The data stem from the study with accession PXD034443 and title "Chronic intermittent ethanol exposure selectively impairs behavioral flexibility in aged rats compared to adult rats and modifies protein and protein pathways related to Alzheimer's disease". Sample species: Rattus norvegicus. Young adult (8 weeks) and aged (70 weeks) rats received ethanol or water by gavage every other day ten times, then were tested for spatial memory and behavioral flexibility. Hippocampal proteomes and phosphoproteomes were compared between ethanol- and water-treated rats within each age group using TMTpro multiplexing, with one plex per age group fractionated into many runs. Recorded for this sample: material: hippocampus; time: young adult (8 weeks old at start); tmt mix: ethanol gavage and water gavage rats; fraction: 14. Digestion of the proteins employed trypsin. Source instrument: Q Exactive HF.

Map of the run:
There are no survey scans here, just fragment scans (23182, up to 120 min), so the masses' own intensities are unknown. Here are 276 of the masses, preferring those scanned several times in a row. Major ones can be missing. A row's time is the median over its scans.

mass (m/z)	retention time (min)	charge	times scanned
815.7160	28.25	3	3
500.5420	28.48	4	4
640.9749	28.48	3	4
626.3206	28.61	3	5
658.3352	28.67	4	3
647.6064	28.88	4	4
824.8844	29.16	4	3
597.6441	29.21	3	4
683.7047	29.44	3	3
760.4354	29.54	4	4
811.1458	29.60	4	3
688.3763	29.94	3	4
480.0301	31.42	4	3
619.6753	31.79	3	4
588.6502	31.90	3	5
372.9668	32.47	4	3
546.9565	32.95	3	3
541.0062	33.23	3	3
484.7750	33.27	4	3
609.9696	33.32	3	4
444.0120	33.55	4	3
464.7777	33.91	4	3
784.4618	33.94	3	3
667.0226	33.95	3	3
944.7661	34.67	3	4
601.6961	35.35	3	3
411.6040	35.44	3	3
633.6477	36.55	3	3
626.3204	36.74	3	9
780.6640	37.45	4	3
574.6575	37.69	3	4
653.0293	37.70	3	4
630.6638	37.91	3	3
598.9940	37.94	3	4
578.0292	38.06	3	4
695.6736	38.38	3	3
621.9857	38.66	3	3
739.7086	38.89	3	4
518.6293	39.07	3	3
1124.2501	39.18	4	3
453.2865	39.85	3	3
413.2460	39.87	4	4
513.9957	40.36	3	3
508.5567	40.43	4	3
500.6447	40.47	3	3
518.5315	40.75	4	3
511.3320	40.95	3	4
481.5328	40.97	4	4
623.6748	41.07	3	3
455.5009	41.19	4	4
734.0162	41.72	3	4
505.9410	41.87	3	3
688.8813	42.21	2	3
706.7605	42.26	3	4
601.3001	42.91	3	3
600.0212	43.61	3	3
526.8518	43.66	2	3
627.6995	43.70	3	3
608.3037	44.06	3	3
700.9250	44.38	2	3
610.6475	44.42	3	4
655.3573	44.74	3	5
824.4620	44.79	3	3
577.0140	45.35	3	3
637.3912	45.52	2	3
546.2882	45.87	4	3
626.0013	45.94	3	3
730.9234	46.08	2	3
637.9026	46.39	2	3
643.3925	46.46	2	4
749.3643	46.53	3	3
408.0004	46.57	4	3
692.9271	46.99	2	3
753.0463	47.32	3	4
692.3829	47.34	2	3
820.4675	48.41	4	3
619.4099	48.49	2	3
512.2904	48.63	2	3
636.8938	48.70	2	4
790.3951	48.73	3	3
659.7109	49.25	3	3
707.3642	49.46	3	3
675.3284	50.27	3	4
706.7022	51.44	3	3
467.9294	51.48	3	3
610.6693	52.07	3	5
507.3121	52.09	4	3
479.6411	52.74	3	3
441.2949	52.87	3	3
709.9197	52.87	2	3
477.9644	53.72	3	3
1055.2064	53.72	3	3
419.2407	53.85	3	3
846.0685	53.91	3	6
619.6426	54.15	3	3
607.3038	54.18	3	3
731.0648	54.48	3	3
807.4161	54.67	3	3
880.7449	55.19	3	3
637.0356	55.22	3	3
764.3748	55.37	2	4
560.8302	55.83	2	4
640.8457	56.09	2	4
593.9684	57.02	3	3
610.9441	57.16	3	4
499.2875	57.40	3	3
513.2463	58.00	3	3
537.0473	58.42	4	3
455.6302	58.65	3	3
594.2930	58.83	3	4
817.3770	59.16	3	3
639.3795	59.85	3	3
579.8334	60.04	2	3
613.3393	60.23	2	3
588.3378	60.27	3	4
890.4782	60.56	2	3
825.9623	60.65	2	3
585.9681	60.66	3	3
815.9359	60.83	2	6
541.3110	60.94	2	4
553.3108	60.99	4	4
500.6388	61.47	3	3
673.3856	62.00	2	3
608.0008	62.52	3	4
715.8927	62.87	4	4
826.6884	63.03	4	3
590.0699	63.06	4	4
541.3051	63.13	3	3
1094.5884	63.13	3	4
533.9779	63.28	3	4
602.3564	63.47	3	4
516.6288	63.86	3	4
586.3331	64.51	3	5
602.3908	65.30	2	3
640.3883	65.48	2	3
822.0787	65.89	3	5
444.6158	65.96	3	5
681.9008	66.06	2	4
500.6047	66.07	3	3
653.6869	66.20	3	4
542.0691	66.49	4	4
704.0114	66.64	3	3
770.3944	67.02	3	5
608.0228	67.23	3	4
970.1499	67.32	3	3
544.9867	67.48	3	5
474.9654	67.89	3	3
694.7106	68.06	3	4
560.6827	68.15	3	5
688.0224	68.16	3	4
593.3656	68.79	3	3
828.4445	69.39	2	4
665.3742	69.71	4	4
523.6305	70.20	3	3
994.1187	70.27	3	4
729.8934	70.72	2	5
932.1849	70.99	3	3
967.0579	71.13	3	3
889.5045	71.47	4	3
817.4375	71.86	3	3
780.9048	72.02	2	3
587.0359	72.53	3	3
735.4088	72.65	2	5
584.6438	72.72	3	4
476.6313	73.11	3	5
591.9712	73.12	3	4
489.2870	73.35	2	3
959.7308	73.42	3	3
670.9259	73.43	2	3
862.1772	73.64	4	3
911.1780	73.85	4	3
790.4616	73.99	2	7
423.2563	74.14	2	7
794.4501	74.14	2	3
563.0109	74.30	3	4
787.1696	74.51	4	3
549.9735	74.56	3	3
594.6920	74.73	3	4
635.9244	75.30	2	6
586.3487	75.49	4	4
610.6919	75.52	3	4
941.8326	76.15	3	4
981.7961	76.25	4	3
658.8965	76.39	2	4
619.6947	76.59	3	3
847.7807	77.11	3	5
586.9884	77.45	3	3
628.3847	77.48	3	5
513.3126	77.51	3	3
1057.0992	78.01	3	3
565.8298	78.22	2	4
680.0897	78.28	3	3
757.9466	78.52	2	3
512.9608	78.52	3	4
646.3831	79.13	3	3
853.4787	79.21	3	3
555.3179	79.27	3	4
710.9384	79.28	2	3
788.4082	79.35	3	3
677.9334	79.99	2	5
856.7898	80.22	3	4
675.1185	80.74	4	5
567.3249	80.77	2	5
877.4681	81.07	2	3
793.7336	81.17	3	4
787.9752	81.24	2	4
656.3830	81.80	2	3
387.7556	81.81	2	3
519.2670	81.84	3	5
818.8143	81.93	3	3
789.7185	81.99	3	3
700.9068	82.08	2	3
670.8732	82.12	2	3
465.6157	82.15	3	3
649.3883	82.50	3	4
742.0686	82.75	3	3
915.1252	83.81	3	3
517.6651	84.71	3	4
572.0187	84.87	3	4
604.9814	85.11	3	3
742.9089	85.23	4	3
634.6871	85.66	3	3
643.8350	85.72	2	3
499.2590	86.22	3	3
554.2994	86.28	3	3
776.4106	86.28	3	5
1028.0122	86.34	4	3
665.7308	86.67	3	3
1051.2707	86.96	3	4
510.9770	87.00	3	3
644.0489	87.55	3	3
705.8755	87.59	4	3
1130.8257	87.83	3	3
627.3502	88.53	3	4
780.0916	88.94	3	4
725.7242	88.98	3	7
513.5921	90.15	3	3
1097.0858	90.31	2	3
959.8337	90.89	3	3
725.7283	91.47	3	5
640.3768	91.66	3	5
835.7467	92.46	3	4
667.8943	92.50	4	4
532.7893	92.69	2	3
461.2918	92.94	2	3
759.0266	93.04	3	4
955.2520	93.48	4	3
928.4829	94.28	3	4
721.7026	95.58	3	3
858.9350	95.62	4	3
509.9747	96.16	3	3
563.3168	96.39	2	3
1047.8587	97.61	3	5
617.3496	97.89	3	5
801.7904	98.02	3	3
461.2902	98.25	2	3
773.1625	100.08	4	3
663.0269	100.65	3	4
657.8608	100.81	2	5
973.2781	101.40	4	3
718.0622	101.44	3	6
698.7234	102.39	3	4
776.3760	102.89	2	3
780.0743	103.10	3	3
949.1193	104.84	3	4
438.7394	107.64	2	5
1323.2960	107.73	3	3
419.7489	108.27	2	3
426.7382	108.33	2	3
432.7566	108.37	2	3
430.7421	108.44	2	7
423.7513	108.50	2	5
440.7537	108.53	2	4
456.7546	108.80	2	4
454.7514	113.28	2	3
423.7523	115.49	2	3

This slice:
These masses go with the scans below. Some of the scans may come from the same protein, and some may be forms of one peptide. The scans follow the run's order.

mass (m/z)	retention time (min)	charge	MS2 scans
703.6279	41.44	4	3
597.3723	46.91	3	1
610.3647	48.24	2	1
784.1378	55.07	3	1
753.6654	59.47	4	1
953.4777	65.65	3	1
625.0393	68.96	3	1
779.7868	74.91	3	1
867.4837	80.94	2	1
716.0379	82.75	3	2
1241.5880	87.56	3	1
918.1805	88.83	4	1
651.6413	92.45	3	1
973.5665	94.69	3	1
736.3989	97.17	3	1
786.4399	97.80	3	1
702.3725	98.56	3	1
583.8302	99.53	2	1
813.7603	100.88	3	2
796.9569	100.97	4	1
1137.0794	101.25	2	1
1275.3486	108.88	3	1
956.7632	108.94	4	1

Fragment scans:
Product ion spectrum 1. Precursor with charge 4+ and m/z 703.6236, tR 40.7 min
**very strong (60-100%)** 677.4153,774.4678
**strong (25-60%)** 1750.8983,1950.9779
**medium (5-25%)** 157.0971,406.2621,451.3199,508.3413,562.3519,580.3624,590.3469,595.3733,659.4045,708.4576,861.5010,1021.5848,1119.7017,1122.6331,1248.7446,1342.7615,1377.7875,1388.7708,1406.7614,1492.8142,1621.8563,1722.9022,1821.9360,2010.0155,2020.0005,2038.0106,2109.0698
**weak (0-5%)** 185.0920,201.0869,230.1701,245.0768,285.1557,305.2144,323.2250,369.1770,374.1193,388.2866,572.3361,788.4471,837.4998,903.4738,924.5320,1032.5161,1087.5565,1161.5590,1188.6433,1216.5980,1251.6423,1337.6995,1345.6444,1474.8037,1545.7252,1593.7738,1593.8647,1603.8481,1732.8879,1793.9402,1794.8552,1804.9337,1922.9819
Fragment matches:
PS-CO internal	157.0971
PS internal	185.0920
EA internal	201.0869
ED internal	245.0768
whole tag	305.2144
EED internal	374.1193
b1	406.2621
y1	451.3199
a3	562.3519
b3-H2O	572.3361
y2	580.3624
b3	590.3469
y3-H2O	659.4045
y3	677.4153
y4	774.4678
PK[+304.2071]EE internal	788.4471
y5	861.5010
PK[+304.2071]EED internal	903.4738
PK[+304.2071]EEDE internal	1032.5161
b5	1119.7017
b6	1248.7446
b7	1377.7875
b8-H2O	1474.8037
b8	1492.8142
y11-H2O	1545.7252
a9	1593.8647
b9-H2O	1603.8481
b9	1621.8563
a10	1722.9022
b10-H2O	1732.8879
b10	1750.8983
a11	1793.9402
b11	1821.9360
a12	1922.9819
b12	1950.9779
a13	2010.0155
b13-H2O	2020.0005
b13	2038.0106
Potential peptides:
#1 [+304.2071]-TPSPK[+304.2071]EEDEEAESPPEK[+304.2071] (99%)
Source protein: Nuclear ubiquitous casein and cyclin-dependent kinase substrate 1 (Nucks1, Q9EPJ0)

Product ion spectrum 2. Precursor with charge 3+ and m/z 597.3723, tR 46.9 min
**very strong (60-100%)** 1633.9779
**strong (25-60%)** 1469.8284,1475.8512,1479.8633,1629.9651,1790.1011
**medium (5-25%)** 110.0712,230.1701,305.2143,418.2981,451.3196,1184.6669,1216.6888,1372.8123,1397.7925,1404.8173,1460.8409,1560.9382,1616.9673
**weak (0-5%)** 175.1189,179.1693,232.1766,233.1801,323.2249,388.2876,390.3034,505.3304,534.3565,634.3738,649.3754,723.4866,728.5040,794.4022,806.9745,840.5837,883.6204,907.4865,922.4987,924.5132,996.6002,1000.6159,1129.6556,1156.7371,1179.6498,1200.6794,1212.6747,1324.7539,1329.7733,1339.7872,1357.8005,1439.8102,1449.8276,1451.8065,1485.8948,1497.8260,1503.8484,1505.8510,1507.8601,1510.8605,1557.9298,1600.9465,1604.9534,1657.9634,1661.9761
Fragment matches:
whole tag	305.2143
a1	390.3034
b1	418.2981
y1	451.3196
b2	505.3304
b3	634.3738
b4	794.4022
y2	883.6204
b5	907.4865
y4	1156.7371
b6	1339.7872
y6	1372.8123
p	1790.1011
Potential peptides:
#1 [+304.2071]-ISEC[+57.0215]LK[+304.2071]K[+304.2071] (85%)
Source protein: Actin-related protein 2/3 complex subunit 3 (Arpc3, A0A9K3Y7C4)

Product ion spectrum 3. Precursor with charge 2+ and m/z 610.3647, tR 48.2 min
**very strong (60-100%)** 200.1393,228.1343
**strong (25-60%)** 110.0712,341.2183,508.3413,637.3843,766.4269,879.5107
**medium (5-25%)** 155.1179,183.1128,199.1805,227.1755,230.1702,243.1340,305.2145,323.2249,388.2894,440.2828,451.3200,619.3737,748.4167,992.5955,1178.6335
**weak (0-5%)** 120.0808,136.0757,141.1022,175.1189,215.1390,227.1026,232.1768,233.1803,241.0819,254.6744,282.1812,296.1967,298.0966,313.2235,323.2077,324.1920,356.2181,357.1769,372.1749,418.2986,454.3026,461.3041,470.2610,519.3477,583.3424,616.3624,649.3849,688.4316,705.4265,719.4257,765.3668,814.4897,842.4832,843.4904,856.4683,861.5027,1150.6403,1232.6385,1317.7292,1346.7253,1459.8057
Fragment matches:
II-CO internal	199.1805
a2	200.1393
LE-CO internal	215.1390
II internal	227.1755
b2	228.1343
LE internal	243.1340
whole tag	305.2145
a3	313.2235
b3-H2O	323.2077
b3-NH3	324.1920
b3	341.2183
ILE internal	356.2181
LEE internal	372.1749
y1	451.3200
b4	454.3026
y2	508.3413
b5	583.3424
y3-H2O	619.3737
y3	637.3843
y4-H2O	748.4167
y4	766.4269
y5-H2O	861.5027
y5	879.5107
y6	992.5955
Potential peptides:
#1 NIILEEGK[+304.2071] (99%)
Source protein: Cofilin-1 (Cfl1, P45592)

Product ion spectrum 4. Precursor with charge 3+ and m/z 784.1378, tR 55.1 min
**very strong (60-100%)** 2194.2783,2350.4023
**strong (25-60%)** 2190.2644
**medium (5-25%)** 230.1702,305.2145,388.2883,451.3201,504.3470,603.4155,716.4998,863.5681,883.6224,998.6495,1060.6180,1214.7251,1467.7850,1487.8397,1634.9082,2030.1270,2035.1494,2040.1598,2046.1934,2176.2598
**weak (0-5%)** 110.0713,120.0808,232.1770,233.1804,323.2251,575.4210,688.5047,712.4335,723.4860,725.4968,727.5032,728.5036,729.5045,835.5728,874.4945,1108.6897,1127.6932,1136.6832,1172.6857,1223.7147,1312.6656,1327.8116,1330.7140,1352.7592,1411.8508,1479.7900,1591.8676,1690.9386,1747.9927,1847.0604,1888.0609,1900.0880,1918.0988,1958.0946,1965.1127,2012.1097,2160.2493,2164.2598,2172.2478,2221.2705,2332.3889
Fragment matches:
immonium F	120.0808
whole tag	305.2145
y1	451.3201
b2	504.3470
a3	575.4210
b3	603.4155
a4	688.5047
b4	716.4998
a5	835.5728
b5	863.5681
y9++	874.4945
y2	883.6224
y3	998.6495
a7	1108.6897
y4	1127.6932
b7	1136.6832
y5	1214.7251
b8	1223.7147
y6	1327.8116
b9	1352.7592
b10	1467.7850
y7	1487.8397
y8	1634.9082
y9	1747.9927
y10	1847.0604
b11	1900.0880
y11	1918.0988
p	2350.4023
Potential peptides:
#1 [+304.2071]-KAVLFC[+57.0215]LSEDK[+304.2071]K[+304.2071] (80%)
#2 K[+304.2071]AVLFC[+57.0215]LSEDK[+304.2071]K[+304.2071] (20%)
Source protein: Cofilin-1 (Cfl1, P45592)

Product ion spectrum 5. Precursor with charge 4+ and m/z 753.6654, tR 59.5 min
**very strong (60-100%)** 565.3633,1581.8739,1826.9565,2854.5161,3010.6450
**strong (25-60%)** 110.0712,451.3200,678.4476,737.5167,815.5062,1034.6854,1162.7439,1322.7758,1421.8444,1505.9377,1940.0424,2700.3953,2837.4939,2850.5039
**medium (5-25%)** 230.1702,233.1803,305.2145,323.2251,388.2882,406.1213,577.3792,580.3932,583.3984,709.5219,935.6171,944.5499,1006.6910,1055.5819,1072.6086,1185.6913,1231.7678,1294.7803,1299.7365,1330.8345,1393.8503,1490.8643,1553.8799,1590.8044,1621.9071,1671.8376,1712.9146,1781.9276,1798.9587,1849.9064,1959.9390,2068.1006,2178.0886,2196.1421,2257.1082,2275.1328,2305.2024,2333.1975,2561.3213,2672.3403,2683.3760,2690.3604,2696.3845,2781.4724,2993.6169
Fragment matches:
immonium H	110.0712
whole tag	305.2145
C[+57.0215]MN internal	406.1213
y1	451.3200
y2	565.3633
y3	678.4476
a1	709.5219
b1	737.5167
y4	815.5062
b3	935.6171
y5	944.5499
a4	1006.6910
b4	1034.6854
y6-NH3	1055.5819
y6	1072.6086
b5	1162.7439
y7	1185.6913
a6	1294.7803
y8	1299.7365
b6	1322.7758
a7	1393.8503
b7	1421.8444
a8	1553.8799
b8	1581.8739
y10	1590.8044
b9	1712.9146
a10	1798.9587
b10	1826.9565
y12	1849.9064
b11	1940.0424
y13-H2O	1959.9390
b12	2068.1006
y15	2178.0886
y16-H2O	2257.1082
y16	2275.1328
b16	2561.3213
Potential peptides:
#1 [+304.2071]-K[+304.2071]PTVQC[+57.0215]VC[+57.0215]MNLQEHLNK[+304.2071] (99%)
Source protein: Fructose-2,6-bisphosphatase TIGAR (Tigar, A0A0G2K8S8)

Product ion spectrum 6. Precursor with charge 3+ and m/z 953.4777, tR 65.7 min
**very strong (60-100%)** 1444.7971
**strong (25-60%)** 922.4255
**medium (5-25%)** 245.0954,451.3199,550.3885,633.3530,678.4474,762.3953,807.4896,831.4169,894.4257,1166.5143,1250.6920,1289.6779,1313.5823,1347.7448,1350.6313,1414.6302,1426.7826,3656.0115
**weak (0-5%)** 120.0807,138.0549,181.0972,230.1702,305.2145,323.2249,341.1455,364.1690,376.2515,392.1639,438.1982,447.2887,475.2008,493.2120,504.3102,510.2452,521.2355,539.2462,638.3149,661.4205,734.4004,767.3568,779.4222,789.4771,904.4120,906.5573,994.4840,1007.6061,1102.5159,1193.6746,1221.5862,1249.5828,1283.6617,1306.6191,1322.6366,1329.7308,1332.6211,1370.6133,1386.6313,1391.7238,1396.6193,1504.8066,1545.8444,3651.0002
Fragment matches:
immonium F	120.0807
PM[+15.9949] internal	245.0954
whole tag	305.2145
PGGE internal	341.1455
b1	376.2515
PM[+15.9949]F internal	392.1639
PPGGE internal	438.1982
b2	447.2887
y1	451.3199
PM[+15.9949]FT internal	493.2120
b3	504.3102
PPGGET internal	539.2462
y2	550.3885
b4	633.3530
y3-NH3	661.4205
y3	678.4474
a5	734.4004
b5	762.3953
y4-H2O	789.4771
y4	807.4896
a6	894.4257
b6-H2O	904.4120
y5	906.5573
b6	922.4255
y6	1007.6061
b8-CH4SO	1102.5159
b8	1166.5143
y8	1193.6746
b9-CH4SO	1249.5828
y9	1250.6920
b9	1313.5823
y10-H2O	1329.7308
y10	1347.7448
b10-CH4SO	1350.6313
a10	1386.6313
b10-H2O	1396.6193
b10	1414.6302
y11-H2O	1426.7826
y11	1444.7971
y12	1545.8444
Potential peptides:
#1 [+304.2071]-AAGEEC[+57.0215]PM[+15.9949]FTPPGGETVEQVK[+304.2071] (99%)
Source protein: Fructose-2,6-bisphosphatase TIGAR (Tigar, A0A0G2K8S8)

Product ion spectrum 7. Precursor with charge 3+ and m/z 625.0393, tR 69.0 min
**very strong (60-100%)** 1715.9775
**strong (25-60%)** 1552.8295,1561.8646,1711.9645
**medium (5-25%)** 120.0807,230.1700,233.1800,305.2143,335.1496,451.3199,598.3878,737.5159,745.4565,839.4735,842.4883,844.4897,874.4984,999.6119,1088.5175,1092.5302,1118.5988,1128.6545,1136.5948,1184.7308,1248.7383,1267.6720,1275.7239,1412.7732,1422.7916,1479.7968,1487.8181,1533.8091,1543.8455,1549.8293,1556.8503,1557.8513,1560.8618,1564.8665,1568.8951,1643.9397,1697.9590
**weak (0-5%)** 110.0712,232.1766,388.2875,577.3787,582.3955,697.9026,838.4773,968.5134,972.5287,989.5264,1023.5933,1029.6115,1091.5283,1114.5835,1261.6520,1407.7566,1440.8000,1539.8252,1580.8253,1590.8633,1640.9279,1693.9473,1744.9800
Fragment matches:
immonium F	120.0807
whole tag	305.2143
y1	451.3199
y2	598.3878
b1	737.5159
y3	745.4565
y4	874.4984
y5	989.5264
b3	999.6119
b4	1128.6545
y6	1136.5948
b5	1275.7239
b6	1422.7916
Potential peptides:
#1 [+304.2071]-K[+304.2071]FDEFFK[+304.2071] (99%)
Source protein: Glypican 4 (Gpc4, Q642B0)

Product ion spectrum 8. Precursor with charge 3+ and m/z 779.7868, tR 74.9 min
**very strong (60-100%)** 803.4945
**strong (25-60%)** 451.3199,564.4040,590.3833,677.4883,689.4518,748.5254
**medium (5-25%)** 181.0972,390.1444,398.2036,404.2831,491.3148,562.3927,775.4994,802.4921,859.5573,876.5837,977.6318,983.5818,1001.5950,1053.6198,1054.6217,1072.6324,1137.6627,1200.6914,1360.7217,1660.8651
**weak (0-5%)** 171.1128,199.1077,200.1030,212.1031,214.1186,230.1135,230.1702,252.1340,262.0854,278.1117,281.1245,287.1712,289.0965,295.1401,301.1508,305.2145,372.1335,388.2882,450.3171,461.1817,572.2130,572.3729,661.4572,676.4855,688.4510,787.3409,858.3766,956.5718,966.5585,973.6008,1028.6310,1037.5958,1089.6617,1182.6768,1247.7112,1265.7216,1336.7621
Fragment matches:
PT-CO internal	171.1128
PT-H2O internal	181.0972
PT internal	199.1077
AQ internal	200.1030
NP internal	212.1031
VN internal	214.1186
TQ internal	230.1135
C[+57.0215]T internal	262.0854
QC[+57.0215] internal	289.0965
TAQ internal	301.1508
whole tag	305.2145
QC[+57.0215]T-H2O internal	372.1335
QC[+57.0215]T internal	390.1444
PTAQ internal	398.2036
b1	404.2831
y1	451.3199
TAQC[+57.0215] internal	461.1817
b2	491.3148
a3	562.3927
y2	564.4040
b3-H2O	572.3729
b3	590.3833
a4	661.4572
y3	677.4883
b4	689.4518
y4	748.5254
a5	775.4994
b5	803.4945
y5-NH3	859.5573
y5	876.5837
a7	973.6008
y6	977.6318
b7-H2O	983.5818
b7	1001.5950
b8-H2O	1054.6217
b8	1072.6324
y7	1137.6627
b9-H2O	1182.6768
b9	1200.6914
y8-H2O	1247.7112
y8	1265.7216
y9	1336.7621
b10	1360.7217
b13	1660.8651
Potential peptides:
#1 [+304.2071]-VSVVNPTAQC[+57.0215]TQALLK[+304.2071] (99%)
Source protein: Glypican 4 (Gpc4, Q642B0)

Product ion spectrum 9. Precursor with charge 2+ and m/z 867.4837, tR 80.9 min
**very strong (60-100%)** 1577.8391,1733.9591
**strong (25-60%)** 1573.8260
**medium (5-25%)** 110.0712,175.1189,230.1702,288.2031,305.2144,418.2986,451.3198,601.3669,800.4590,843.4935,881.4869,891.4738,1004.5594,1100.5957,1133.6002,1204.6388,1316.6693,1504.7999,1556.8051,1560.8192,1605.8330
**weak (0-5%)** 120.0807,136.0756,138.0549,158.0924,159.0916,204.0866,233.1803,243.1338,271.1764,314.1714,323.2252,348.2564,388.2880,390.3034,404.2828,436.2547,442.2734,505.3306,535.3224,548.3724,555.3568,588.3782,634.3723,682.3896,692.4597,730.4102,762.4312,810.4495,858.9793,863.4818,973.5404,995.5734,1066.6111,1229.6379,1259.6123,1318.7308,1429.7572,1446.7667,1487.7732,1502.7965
Fragment matches:
y1-NH3	158.0924
y1	175.1189
y2-NH3	271.1764
y2	288.2031
whole tag	305.2144
LEA internal	314.1714
a1	390.3034
b1	418.2986
b2	505.3306
y5	601.3669
b3	634.3723
y6	730.4102
b4	762.4312
y7	843.4935
a5	863.4818
b5	891.4738
b6	1004.5594
y9	1100.5957
b7	1133.6002
b8	1204.6388
y10	1229.6379
y11	1316.6693
b10	1446.7667
p	1733.9591
Potential peptides:
#1 [+304.2071]-LSEQELEALELR (99%)
Source protein: RNA-binding protein 5 (Rbm5, B2GV05)

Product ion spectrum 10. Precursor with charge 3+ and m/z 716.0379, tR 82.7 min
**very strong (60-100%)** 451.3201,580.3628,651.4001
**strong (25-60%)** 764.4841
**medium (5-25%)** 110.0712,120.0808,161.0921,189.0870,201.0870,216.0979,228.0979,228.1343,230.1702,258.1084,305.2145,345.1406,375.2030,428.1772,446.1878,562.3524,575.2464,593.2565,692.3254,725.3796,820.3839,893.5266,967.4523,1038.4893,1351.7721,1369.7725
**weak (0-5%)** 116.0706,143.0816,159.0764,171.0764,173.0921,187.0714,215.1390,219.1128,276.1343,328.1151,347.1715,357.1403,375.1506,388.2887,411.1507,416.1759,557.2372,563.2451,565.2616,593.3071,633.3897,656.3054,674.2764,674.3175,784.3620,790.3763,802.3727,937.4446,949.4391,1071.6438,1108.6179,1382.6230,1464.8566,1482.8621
Fragment matches:
immonium F	120.0808
TG internal	159.0764
a2	161.0921
b2-H2O	171.0764
EA-CO internal	173.0921
GE internal	187.0714
b2	189.0870
EA internal	201.0870
SQ internal	216.0979
AF internal	219.1128
b3-H2O	228.0979
VQ internal	228.1343
QE internal	258.1084
QF internal	276.1343
whole tag	305.2145
SQE internal	345.1406
QFA internal	347.1715
b4-H2O	357.1403
b4	375.1506
FVQ internal	375.2030
ASQE internal	416.1759
b5-H2O	428.1772
b5	446.1878
y1	451.3201
y2-H2O	562.3524
a6	565.2616
b6-H2O	575.2464
y2	580.3628
b6	593.2565
y3-H2O	633.3897
y3	651.4001
b7-H2O	674.3175
b7	692.3254
y4	764.4841
b8-H2O	802.3727
b8	820.3839
y5	893.5266
b9-H2O	949.4391
b9	967.4523
b10	1038.4893
y7	1108.6179
b13	1382.6230
Potential peptides:
#1 STGEAFVQFASQEIAEK[+304.2071] (99%)
Source protein: Heterogeneous nuclear ribonucleoprotein H (Hnrnph1, Q8VHV7) (or a close relative)

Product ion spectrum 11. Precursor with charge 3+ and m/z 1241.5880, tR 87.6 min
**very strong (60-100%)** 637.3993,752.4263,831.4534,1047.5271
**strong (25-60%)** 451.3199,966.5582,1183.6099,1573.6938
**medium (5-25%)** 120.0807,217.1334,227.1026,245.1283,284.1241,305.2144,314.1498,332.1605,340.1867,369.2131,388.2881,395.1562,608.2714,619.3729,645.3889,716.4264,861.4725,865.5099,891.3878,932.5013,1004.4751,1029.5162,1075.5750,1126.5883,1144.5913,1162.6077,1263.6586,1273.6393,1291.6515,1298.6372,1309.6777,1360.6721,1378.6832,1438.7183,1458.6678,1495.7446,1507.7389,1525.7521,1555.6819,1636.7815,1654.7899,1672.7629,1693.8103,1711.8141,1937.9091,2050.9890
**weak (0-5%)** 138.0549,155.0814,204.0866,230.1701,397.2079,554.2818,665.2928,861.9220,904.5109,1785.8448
Fragment matches:
immonium F	120.0807
GP internal	155.0814
PF-CO internal	217.1334
EP internal	227.1026
PF internal	245.1283
ADP internal	284.1241
whole tag	305.2144
PFS-H2O internal	314.1498
PFS internal	332.1605
PEI internal	340.1867
GPEI internal	397.2079
y1	451.3199
PEIVD internal	554.2818
PFSFE internal	608.2714
DK[+304.2071]A internal	619.3729
y2	637.3993
PDK[+304.2071] internal	645.3889
PFSFEG internal	665.2928
PDK[+304.2071]A internal	716.4264
y3	752.4263
PDK[+304.2071]AD internal	831.4534
y4	865.5099
a6	904.5109
b6	932.5013
y5	966.5582
b7-H2O	1029.5162
b7	1047.5271
y6	1126.5883
b8	1144.5913
y7	1183.6099
a9	1263.6586
b9-H2O	1273.6393
b9	1291.6515
y8	1298.6372
b10-H2O	1360.6721
b10	1378.6832
y9	1458.6678
b11-H2O	1507.7389
b11	1525.7521
y10-H2O	1555.6819
y10	1573.6938
b12-H2O	1636.7815
b12	1654.7899
y11	1672.7629
b13-H2O	1693.8103
b13	1711.8141
y12	1785.8448
b15	1937.9091
b16	2050.9890
Potential peptides:
#1 SEPDK[+304.2071]ADPFSFEGPEIVDC[+57.0215]DGC[+57.0215]TIDWK[+304.2071] (99%)
Source protein: Nucleosome assembly protein 1-like 4 (Nap1l4, Q5U2Z3)

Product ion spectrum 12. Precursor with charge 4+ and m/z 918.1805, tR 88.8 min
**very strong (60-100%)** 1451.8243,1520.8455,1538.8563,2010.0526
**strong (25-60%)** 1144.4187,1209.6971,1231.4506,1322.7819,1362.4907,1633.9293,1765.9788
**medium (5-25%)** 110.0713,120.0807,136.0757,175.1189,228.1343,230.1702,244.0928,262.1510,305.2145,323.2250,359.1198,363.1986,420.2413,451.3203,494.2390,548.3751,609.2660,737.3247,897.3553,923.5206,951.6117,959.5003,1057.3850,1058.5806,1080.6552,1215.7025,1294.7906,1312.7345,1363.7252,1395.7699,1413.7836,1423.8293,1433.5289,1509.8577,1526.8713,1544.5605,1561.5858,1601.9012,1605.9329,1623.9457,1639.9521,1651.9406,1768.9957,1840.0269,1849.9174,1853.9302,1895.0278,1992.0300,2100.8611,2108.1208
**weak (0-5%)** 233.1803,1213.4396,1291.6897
Fragment matches:
y1	175.1189
IN internal	228.1343
NE internal	244.0928
y2	262.1510
whole tag	305.2145
NED internal	359.1198
y3	363.1986
b1	420.2413
y4	494.2390
y5	609.2660
y6	737.3247
y7	897.3553
b3	951.6117
y8	1057.3850
b4	1080.6552
y9	1144.4187
b5	1209.6971
y10-H2O	1213.4396
y10	1231.4506
a6	1294.7906
b6	1322.7819
y11	1362.4907
a7	1423.8293
y12	1433.5289
b7	1451.8243
b8-H2O	1520.8455
b8	1538.8563
y13-NH3	1544.5605
y13	1561.5858
a9	1623.9457
b9-H2O	1633.9293
b9	1651.9406
b10	1765.9788
b11	1895.0278
b12-H2O	1992.0300
b12	2010.0526
Potential peptides:
#1 [+304.2071]-DVK[+304.2071]EELESINEDVQAMSSC[+57.0215]C[+57.0215]QDMTSR (99%)
Source protein: Conserved oligomeric Golgi complex subunit 6 (Cog6, Q68FP9)

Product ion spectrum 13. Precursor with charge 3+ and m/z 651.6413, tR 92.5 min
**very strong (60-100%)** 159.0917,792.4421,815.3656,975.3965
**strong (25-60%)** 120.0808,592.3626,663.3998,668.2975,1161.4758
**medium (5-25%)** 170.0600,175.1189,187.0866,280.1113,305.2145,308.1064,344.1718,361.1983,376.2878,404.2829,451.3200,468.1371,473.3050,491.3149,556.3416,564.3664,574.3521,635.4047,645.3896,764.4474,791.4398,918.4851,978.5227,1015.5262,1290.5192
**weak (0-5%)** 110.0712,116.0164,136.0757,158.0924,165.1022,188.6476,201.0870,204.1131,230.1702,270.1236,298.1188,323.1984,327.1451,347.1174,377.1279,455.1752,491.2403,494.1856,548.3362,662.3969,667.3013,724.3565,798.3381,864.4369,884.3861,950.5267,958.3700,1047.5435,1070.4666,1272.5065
Fragment matches:
immonium F	120.0808
y1-NH3	158.0924
immonium W	159.0917
y1	175.1189
AE internal	201.0870
C[+57.0215]F-CO internal	280.1113
whole tag	305.2145
C[+57.0215]F internal	308.1064
y2-NH3	344.1718
WC[+57.0215] internal	347.1174
y2	361.1983
a1	376.2878
b1	404.2829
FC[+57.0215]F internal	455.1752
C[+57.0215]FC[+57.0215] internal	468.1371
b2-H2O	473.3050
y3-NH3	491.2403
b2	491.3149
WC[+57.0215]F internal	494.1856
a3	564.3664
b3-H2O	574.3521
b3	592.3626
a4	635.4047
b4-H2O	645.3896
b4	663.3998
y4	668.2975
a5	764.4474
b5	792.4421
y5-NH3	798.3381
y5	815.3656
a6	950.5267
y6-NH3	958.3700
y6	975.3965
b6	978.5227
y7	1161.4758
y8-H2O	1272.5065
y8	1290.5192
Potential peptides:
#1 [+304.2071]-VSTAEWC[+57.0215]FC[+57.0215]FWR (99%)
Source protein: SPARC/osteonectin, cwcv and kazal like domains proteoglycan 2 (Spock2, A0ABK0M3A9)

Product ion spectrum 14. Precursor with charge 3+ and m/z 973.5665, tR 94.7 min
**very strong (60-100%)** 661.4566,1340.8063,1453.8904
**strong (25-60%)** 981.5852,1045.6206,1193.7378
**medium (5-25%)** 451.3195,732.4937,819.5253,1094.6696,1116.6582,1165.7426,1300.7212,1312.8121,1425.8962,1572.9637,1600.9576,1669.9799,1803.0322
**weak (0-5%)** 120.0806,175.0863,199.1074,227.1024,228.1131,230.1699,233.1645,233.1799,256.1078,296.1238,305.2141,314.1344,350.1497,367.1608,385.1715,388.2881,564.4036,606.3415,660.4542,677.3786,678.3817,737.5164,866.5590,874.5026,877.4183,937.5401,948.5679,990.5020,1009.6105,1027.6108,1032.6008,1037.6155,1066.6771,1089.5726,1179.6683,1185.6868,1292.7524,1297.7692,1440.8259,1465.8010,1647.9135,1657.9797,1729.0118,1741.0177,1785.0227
Fragment matches:
immonium F	120.0806
PE-CO internal	199.1074
PE internal	227.1024
PES-H2O internal	296.1238
whole tag	305.2141
PES internal	314.1344
FW[+15.9949] internal	350.1497
APES internal	385.1715
y1	451.3195
y2	564.4036
y3	661.4566
y4	732.4937
b1	737.5164
y5	819.5253
b2	866.5590
b10++	937.5401
y6	948.5679
b3	981.5852
y7-H2O	1027.6108
y7	1045.6206
a4	1066.6771
b4	1094.6696
y8	1116.6582
a5	1165.7426
b5	1193.7378
y9-H2O	1300.7212
a6	1312.8121
b6	1340.8063
a7	1425.8962
b7	1453.8904
y10	1465.8010
a8	1572.9637
b8	1600.9576
b9-H2O	1785.0227
b9	1803.0322
Potential peptides:
#1 [+304.2071]-K[+304.2071]EDLVFIFW[+15.9949]APESAPLK[+304.2071] (90%)
Source protein: Cofilin-1 (Cfl1, P45592)

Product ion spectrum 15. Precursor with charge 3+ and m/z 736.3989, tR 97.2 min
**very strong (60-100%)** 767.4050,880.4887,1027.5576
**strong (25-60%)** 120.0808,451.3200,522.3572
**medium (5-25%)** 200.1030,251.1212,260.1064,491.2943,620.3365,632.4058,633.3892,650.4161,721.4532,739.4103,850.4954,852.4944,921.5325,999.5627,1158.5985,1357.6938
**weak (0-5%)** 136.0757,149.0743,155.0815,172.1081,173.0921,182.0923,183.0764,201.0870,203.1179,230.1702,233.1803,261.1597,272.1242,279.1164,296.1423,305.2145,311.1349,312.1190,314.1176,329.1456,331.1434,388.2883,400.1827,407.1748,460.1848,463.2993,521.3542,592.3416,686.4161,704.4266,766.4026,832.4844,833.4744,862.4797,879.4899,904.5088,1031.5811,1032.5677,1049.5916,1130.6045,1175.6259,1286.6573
Fragment matches:
immonium F	120.0808
QA-CO internal	172.1081
AE-CO internal	173.0921
AE-H2O internal	183.0764
QA internal	200.1030
AE internal	201.0870
FM-CO internal	251.1212
MQ internal	260.1064
FI internal	261.1597
AEA internal	272.1242
FM internal	279.1164
whole tag	305.2145
QAE-H2O internal	311.1349
QAE internal	329.1456
MQA internal	331.1434
QAEA internal	400.1827
FMQ internal	407.1748
y1	451.3200
MQAE internal	460.1848
a1	463.2993
b1	491.2943
y2	522.3572
a2	592.3416
b2	620.3365
y3-H2O	632.4058
y3-NH3	633.3892
y3	650.4161
y4-NH3	704.4266
y4	721.4532
a3	739.4103
b3	767.4050
y5-H2O	832.4844
y5-NH3	833.4744
y5	850.4954
a4	852.4944
b4-H2O	862.4797
b4	880.4887
y6-NH3	904.5088
y6	921.5325
a5	999.5627
b5	1027.5576
y7-H2O	1031.5811
y7-NH3	1032.5677
y7	1049.5916
a6	1130.6045
b6	1158.5985
b7	1286.6573
b8	1357.6938
Potential peptides:
#1 [+304.2071]-WEFIFMQAEAQAK[+304.2071] (99%)
Source protein: Regulator of G-protein signaling 7 (Rgs7, P49803)

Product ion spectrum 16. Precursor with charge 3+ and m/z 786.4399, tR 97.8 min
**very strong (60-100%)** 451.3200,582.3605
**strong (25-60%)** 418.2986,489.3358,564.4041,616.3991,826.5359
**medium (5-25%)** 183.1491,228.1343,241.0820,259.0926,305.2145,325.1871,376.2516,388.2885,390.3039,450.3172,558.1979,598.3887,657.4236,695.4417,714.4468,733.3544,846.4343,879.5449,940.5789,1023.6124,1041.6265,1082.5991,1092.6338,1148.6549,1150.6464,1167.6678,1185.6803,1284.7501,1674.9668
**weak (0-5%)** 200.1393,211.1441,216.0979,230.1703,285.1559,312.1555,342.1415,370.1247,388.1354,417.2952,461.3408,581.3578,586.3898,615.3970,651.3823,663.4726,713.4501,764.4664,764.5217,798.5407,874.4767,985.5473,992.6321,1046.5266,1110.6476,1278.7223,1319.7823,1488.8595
Fragment matches:
PL-CO internal	183.1491
LN-CO internal	200.1393
PL internal	211.1441
NT internal	216.0979
LN internal	228.1343
GVQ internal	285.1559
whole tag	305.2145
PLN internal	325.1871
a1	390.3039
b1	418.2986
y1	451.3200
y2	582.3605
b3-H2O	598.3887
b3	616.3991
b4-H2O	695.4417
b4	713.4501
y3	733.3544
a5	798.5407
b5	826.5359
y4	846.4343
b6	940.5789
b7-H2O	1023.6124
b7	1041.6265
b8-H2O	1110.6476
b9-H2O	1167.6678
b9	1185.6803
b10	1284.7501
Potential peptides:
#1 [+304.2071]-IPTPLNTSGVQVIC[+47.9847]MK[+304.2071] (90%)
Source protein: AP-2 complex subunit mu (Ap2m1, P84092)

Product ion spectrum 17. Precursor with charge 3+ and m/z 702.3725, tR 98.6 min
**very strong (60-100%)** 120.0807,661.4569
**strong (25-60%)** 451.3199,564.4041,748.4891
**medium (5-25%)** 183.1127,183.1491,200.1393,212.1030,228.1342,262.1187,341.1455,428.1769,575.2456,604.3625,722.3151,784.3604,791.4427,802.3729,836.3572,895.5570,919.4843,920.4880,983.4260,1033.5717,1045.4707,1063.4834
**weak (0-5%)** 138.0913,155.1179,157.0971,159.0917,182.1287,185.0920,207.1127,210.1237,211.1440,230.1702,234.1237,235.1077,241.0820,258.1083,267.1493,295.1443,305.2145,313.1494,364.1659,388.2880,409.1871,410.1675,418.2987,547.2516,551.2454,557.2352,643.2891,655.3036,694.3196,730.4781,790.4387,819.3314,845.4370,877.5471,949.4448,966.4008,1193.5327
Fragment matches:
immonium F	120.0807
SP-CO internal	157.0971
PL-CO internal	183.1491
SP internal	185.0920
a2	200.1393
SF-CO internal	207.1127
b2-H2O	210.1237
PL internal	211.1440
PN internal	212.1030
b2	228.1342
FN-CO internal	234.1237
SF internal	235.1077
FN internal	262.1187
FF-CO internal	267.1493
FF internal	295.1443
whole tag	305.2145
PNE internal	341.1455
FFN internal	409.1871
PNES internal	428.1769
y1	451.3199
b5-NH3	551.2454
y2	564.4041
PNESF internal	575.2456
b6	655.3036
y3	661.4569
PNESFF internal	722.3151
y4-H2O	730.4781
y4	748.4891
b7-H2O	784.3604
b7	802.3729
y5-H2O	877.5471
y5	895.5570
b8	949.4448
b9-H2O	1045.4707
b9	1063.4834
b10-NH3	1193.5327
Potential peptides:
#1 QVPNESFFNFFSPLK[+304.2071] (99%)
Source protein: Nucleosome assembly protein 1-like 4 (Nap1l4, Q5U2Z3)

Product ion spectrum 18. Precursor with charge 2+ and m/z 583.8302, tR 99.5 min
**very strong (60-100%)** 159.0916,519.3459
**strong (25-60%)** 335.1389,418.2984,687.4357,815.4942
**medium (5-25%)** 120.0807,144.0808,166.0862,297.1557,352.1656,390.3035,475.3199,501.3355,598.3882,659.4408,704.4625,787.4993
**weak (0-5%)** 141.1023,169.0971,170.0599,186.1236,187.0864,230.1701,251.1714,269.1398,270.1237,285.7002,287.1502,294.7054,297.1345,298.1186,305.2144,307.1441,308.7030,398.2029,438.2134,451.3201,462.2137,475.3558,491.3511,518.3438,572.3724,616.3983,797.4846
Fragment matches:
immonium F	120.0807
PA-CO internal	141.1023
immonium W	159.0916
y1	166.0862
PA internal	169.0971
PAQ internal	297.1557
whole tag	305.2144
y2	352.1656
a1	390.3035
TPAQ internal	398.2029
b1	418.2984
y3-H2O	462.2137
a2	491.3511
b2-H2O	501.3355
b2	519.3459
b3-H2O	598.3882
b3	616.3983
a4	659.4408
b4	687.4357
a5	787.4993
b5-H2O	797.4846
b5	815.4942
Potential peptides:
#1 [+304.2071]-LTPAQWF (99%)
Source protein: Sphingosine 1-phosphate receptor 1 (S1pr1, P48303)

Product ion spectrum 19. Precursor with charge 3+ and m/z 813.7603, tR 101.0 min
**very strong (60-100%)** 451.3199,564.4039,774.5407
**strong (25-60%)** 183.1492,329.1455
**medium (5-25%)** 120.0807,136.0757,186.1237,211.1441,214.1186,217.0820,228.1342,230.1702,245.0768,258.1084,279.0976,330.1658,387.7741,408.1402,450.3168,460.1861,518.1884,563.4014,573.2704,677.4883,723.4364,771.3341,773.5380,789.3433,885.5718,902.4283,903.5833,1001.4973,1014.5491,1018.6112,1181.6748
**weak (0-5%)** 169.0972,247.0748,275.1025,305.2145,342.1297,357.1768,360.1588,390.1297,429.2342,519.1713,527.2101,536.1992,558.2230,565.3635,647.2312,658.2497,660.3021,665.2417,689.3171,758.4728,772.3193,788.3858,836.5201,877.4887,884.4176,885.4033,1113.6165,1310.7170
Fragment matches:
immonium Y	136.0757
PI-CO internal	183.1492
a2	186.1237
PI internal	211.1441
b2	214.1186
SE internal	217.0820
VQ internal	228.1342
DE internal	245.0768
DM internal	247.0748
QE internal	258.1084
YD internal	279.0976
whole tag	305.2145
b3	329.1455
LSE internal	330.1658
DEP internal	342.1297
VQE internal	357.1768
DML internal	360.1588
y4++	387.7741
EYD-H2O internal	390.1297
EYD internal	408.1402
SELV internal	429.2342
y1	451.3199
b4	460.1861
QEYD internal	536.1992
y2	564.4039
b5	573.2704
b6	660.3021
y3	677.4883
b7-H2O	771.3341
b7-NH3	772.3193
y4	774.5407
b7	789.3433
b8-H2O	884.4176
b8-NH3	885.4033
y5-H2O	885.5718
b8	902.4283
y5	903.5833
b9	1001.4973
y6	1018.6112
y7	1181.6748
y8	1310.7170
Potential peptides:
#1 NVDMLSELVQEYDEPILK[+304.2071] (99%)
Source protein: Nucleosome assembly protein 1-like 4 (Nap1l4, Q5U2Z3)

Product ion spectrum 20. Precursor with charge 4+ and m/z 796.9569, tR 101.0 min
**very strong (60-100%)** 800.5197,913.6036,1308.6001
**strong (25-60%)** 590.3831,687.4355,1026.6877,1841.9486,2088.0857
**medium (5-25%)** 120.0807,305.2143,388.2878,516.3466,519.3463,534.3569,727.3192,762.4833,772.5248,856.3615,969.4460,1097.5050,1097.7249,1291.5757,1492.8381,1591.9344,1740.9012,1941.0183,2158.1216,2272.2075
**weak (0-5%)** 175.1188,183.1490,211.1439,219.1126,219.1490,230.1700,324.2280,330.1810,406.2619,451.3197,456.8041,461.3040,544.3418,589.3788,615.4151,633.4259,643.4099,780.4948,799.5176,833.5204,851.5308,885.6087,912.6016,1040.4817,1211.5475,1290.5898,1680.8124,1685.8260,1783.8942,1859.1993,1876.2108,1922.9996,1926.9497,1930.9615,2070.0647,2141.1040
Fragment matches:
immonium F	120.0807
y1	175.1188
PL-CO internal	183.1490
PL internal	211.1439
AF internal	219.1126
whole tag	305.2143
PLL internal	324.2280
b1	406.2619
TK[+304.2071]-H2O internal	516.3466
b2	519.3463
TK[+304.2071] internal	534.3569
b3	590.3831
VTK[+304.2071]-H2O internal	615.4151
VTK[+304.2071] internal	633.4259
b4	687.4355
y6	727.3192
a5	772.5248
FVTK[+304.2071] internal	780.4948
b5	800.5197
y7	856.3615
a6	885.6087
b6	913.6036
y8	969.4460
b7	1026.6877
y9	1040.4817
y10	1097.5050
b8	1097.7249
y11	1211.5475
y12-H2O	1290.5898
y12-NH3	1291.5757
y12	1308.6001
y13	1740.9012
y14	1841.9486
b12-H2O	1859.1993
y15-H2O	1922.9996
y15	1941.0183
y16-H2O	2070.0647
y16	2088.0857
y17-H2O	2141.1040
y18	2272.2075
Potential peptides:
#1 [+304.2071]-TLAPLLLAFVTK[+304.2071]PNGALESC[+57.0215]SFAR (99%)
Source protein: Ran GTPase-activating protein 1 (Rangap1, A0A0G2K5R3)

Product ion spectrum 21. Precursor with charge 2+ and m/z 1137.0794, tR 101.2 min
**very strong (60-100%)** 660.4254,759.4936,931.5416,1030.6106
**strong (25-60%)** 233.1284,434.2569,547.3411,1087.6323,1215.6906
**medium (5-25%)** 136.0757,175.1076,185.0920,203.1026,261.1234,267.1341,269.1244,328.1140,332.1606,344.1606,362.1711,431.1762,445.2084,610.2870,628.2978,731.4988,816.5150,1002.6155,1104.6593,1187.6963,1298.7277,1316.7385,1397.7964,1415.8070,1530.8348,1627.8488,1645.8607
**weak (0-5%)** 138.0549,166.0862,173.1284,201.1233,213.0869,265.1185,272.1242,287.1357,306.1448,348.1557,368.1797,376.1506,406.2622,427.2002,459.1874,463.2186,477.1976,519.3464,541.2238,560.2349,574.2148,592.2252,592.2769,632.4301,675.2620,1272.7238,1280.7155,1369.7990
Fragment matches:
immonium Y	136.0757
y1	166.0862
TV-CO internal	173.1284
TT-CO internal	175.1076
DP-CO internal	185.0920
TV internal	201.1233
TT internal	203.1026
DP internal	213.0869
PY-CO internal	233.1284
PY internal	261.1234
YT internal	265.1185
y2	267.1341
GQT-H2O internal	269.1244
VGD internal	272.1242
GQT internal	287.1357
DDP internal	328.1140
PYT-H2O internal	344.1606
PYT internal	362.1711
y3	368.1797
DPY internal	376.1506
a1	406.2622
TVDD internal	431.1762
b1	434.2569
PYTT internal	463.2186
DPYT internal	477.1976
a2	519.3464
b2	547.3411
y5-H2O	610.2870
y5	628.2978
a3	632.4301
b3	660.4254
a4	731.4988
b4	759.4936
b5	816.5150
b6	931.5416
a7	1002.6155
b7	1030.6106
b8	1087.6323
a9	1187.6963
b9	1215.6906
b10-H2O	1298.7277
b10	1316.7385
b11-H2O	1397.7964
b11	1415.8070
b12	1530.8348
b13-H2O	1627.8488
b13	1645.8607
Potential peptides:
#1 [+304.2071]-EILVGDVGQTVDDPYTTF (99%)
Source protein: Cofilin-1 (Cfl1, P45592)

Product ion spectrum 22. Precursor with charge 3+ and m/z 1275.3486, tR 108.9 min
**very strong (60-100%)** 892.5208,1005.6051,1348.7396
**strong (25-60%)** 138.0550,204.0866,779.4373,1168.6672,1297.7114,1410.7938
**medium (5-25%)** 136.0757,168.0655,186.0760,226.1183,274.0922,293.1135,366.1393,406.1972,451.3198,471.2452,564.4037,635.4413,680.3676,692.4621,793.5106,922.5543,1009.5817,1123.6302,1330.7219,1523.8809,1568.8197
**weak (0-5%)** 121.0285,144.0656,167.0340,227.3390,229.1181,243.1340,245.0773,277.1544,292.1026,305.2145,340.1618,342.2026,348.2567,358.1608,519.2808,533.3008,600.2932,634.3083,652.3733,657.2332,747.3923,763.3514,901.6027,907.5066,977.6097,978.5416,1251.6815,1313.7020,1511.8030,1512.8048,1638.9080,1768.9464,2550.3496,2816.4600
Fragment matches:
immonium Y	136.0757
PQ internal	226.1183
LD internal	229.1181
EL internal	243.1340
DE internal	245.0773
IY internal	277.1544
YE internal	293.1135
whole tag	305.2145
PQN internal	340.1618
LLD internal	342.2026
LDE internal	358.1608
IYE internal	406.1972
y1	451.3198
ELLD internal	471.2452
LIYE internal	519.2808
b2	533.3008
y2	564.4037
y3	635.4413
a3	652.3733
b3	680.3676
y4	692.4621
y11-H2O++	747.3923
b4	779.4373
y5	793.5106
b5	892.5208
y6	922.5543
a6	977.6097
b6	1005.6051
y7	1009.5817
y8	1123.6302
b7	1168.6672
y9	1251.6815
b8	1297.7114
y10-H2O	1330.7219
y10	1348.7396
b9	1410.7938
y11	1511.8030
y11 M+1	1512.8048
b10	1523.8809
y12	1568.8197
b11	1638.9080
Potential peptides:
#1 [+304.2071]-NNFVLIYELLDEILDFGYPQNSETGALK[+304.2071] (99%)
Source protein: AP-2 complex subunit mu (Ap2m1, P84092)

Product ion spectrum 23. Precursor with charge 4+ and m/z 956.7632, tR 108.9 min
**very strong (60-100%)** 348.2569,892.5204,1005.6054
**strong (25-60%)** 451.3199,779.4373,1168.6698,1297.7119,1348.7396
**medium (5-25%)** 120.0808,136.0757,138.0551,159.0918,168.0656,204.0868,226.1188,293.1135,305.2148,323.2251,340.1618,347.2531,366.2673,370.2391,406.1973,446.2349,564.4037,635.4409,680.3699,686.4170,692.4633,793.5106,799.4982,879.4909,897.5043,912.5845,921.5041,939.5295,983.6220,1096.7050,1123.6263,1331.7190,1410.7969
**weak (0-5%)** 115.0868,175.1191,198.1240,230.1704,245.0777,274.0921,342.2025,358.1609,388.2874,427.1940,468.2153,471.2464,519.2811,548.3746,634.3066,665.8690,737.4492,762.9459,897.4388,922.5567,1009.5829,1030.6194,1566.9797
The same neutral mass as scan 22, in a different charge state and at about the same time. Shared peaks include that scan's y2, y3, y4, y5, y6, y7, y8 and y10.
Fragment matches:
immonium F	120.0808
immonium Y	136.0757
PQ-CO internal	198.1240
PQ internal	226.1188
DE internal	245.0777
YE internal	293.1135
whole tag	305.2148
PQN internal	340.1618
LLD internal	342.2025
LDE internal	358.1609
IYE internal	406.1973
PQNS internal	427.1940
y1	451.3199
ELLD internal	471.2464
LIYE internal	519.2811
y2	564.4037
y3	635.4409
y10-H2O++	665.8690
b3	680.3699
y4	692.4633
b4	779.4373
y5	793.5106
b5	892.5204
y6	922.5567
b6	1005.6054
y7	1009.5829
y8	1123.6263
b7	1168.6698
b8	1297.7119
y10-NH3	1331.7190
y10	1348.7396
b9	1410.7969
Potential peptides:
#1 [+304.2071]-NNFVLIYELLDEILDFGYPQNSETGALK[+304.2071] (99%)
Source protein: AP-2 complex subunit mu (Ap2m1, P84092)

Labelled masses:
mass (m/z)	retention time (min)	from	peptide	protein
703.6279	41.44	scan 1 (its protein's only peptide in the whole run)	[+304.2071]-TPSPK[+304.2071]EEDEEAESPPEK[+304.2071]	Nucks1 (rests on one peptide)
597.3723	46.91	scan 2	[+304.2071]-ISEC[+57.0215]LK[+304.2071]K[+304.2071]	Arpc3
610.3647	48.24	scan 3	NIILEEGK[+304.2071]	Cfl1
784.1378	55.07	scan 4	[+304.2071]-KAVLFC[+57.0215]LSEDK[+304.2071]K[+304.2071] (site uncertain)	Cfl1
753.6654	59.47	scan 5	[+304.2071]-K[+304.2071]PTVQC[+57.0215]VC[+57.0215]MNLQEHLNK[+304.2071]	Tigar
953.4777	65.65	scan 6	[+304.2071]-AAGEEC[+57.0215]PM[+15.9949]FTPPGGETVEQVK[+304.2071]	Tigar
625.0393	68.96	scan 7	[+304.2071]-K[+304.2071]FDEFFK[+304.2071]	Gpc4
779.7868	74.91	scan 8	[+304.2071]-VSVVNPTAQC[+57.0215]TQALLK[+304.2071]	Gpc4
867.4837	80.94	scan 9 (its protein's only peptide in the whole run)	[+304.2071]-LSEQELEALELR	Rbm5 (rests on one peptide)
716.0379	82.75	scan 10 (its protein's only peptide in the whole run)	STGEAFVQFASQEIAEK[+304.2071]	Hnrnph1 (or a close relative) (rests on one peptide)
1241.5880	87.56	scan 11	SEPDK[+304.2071]ADPFSFEGPEIVDC[+57.0215]DGC[+57.0215]TIDWK[+304.2071]	Nap1l4
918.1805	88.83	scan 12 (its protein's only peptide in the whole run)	[+304.2071]-DVK[+304.2071]EELESINEDVQAMSSC[+57.0215]C[+57.0215]QDMTSR	Cog6 (rests on one peptide)
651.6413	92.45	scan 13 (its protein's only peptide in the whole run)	[+304.2071]-VSTAEWC[+57.0215]FC[+57.0215]FWR	Spock2 (rests on one peptide)
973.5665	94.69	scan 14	[+304.2071]-K[+304.2071]EDLVFIFW[+15.9949]APESAPLK[+304.2071]	Cfl1
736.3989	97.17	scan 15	[+304.2071]-WEFIFMQAEAQAK[+304.2071]	Rgs7
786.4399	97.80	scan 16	[+304.2071]-IPTPLNTSGVQVIC[+47.9847]MK[+304.2071]	Ap2m1
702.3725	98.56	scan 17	QVPNESFFNFFSPLK[+304.2071]	Nap1l4
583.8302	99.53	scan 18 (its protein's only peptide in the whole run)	[+304.2071]-LTPAQWF	S1pr1 (rests on one peptide)
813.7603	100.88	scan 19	NVDMLSELVQEYDEPILK[+304.2071]	Nap1l4
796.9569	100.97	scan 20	[+304.2071]-TLAPLLLAFVTK[+304.2071]PNGALESC[+57.0215]SFAR	Rangap1
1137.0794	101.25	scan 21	[+304.2071]-EILVGDVGQTVDDPYTTF	Cfl1
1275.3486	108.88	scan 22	[+304.2071]-NNFVLIYELLDEILDFGYPQNSETGALK[+304.2071]	Ap2m1
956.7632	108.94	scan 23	[+304.2071]-NNFVLIYELLDEILDFGYPQNSETGALK[+304.2071]	Ap2m1

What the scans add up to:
- Scans 3, 4, 14 and 21: 4 peptides of Cofilin-1 (Cfl1, P45592). These scans cover residues 34-71 and 96-112 of its 166 residues.
- Scans 5 and 6: 2 peptides of Fructose-2,6-bisphosphatase TIGAR (Tigar, A0A0G2K8S8). These scans cover residues 109-129 and 247-263 of its 268 residues.
- Scans 7 and 8: 2 peptides of Glypican 4 (Gpc4, Q642B0). These scans cover residues 104-110 and 235-250 of its 557 residues.
- Scans 11, 17 and 19: 3 peptides of Nucleosome assembly protein 1-like 4 (Nap1l4, Q5U2Z3). These scans cover residues 169-186, 229-255 and 283-297 of its 386 residues.
- Scans 16, 22 and 23: 2 peptides of AP-2 complex subunit mu (Ap2m1, P84092). These scans cover residues 103-130 and 324-339 of its 435 residues.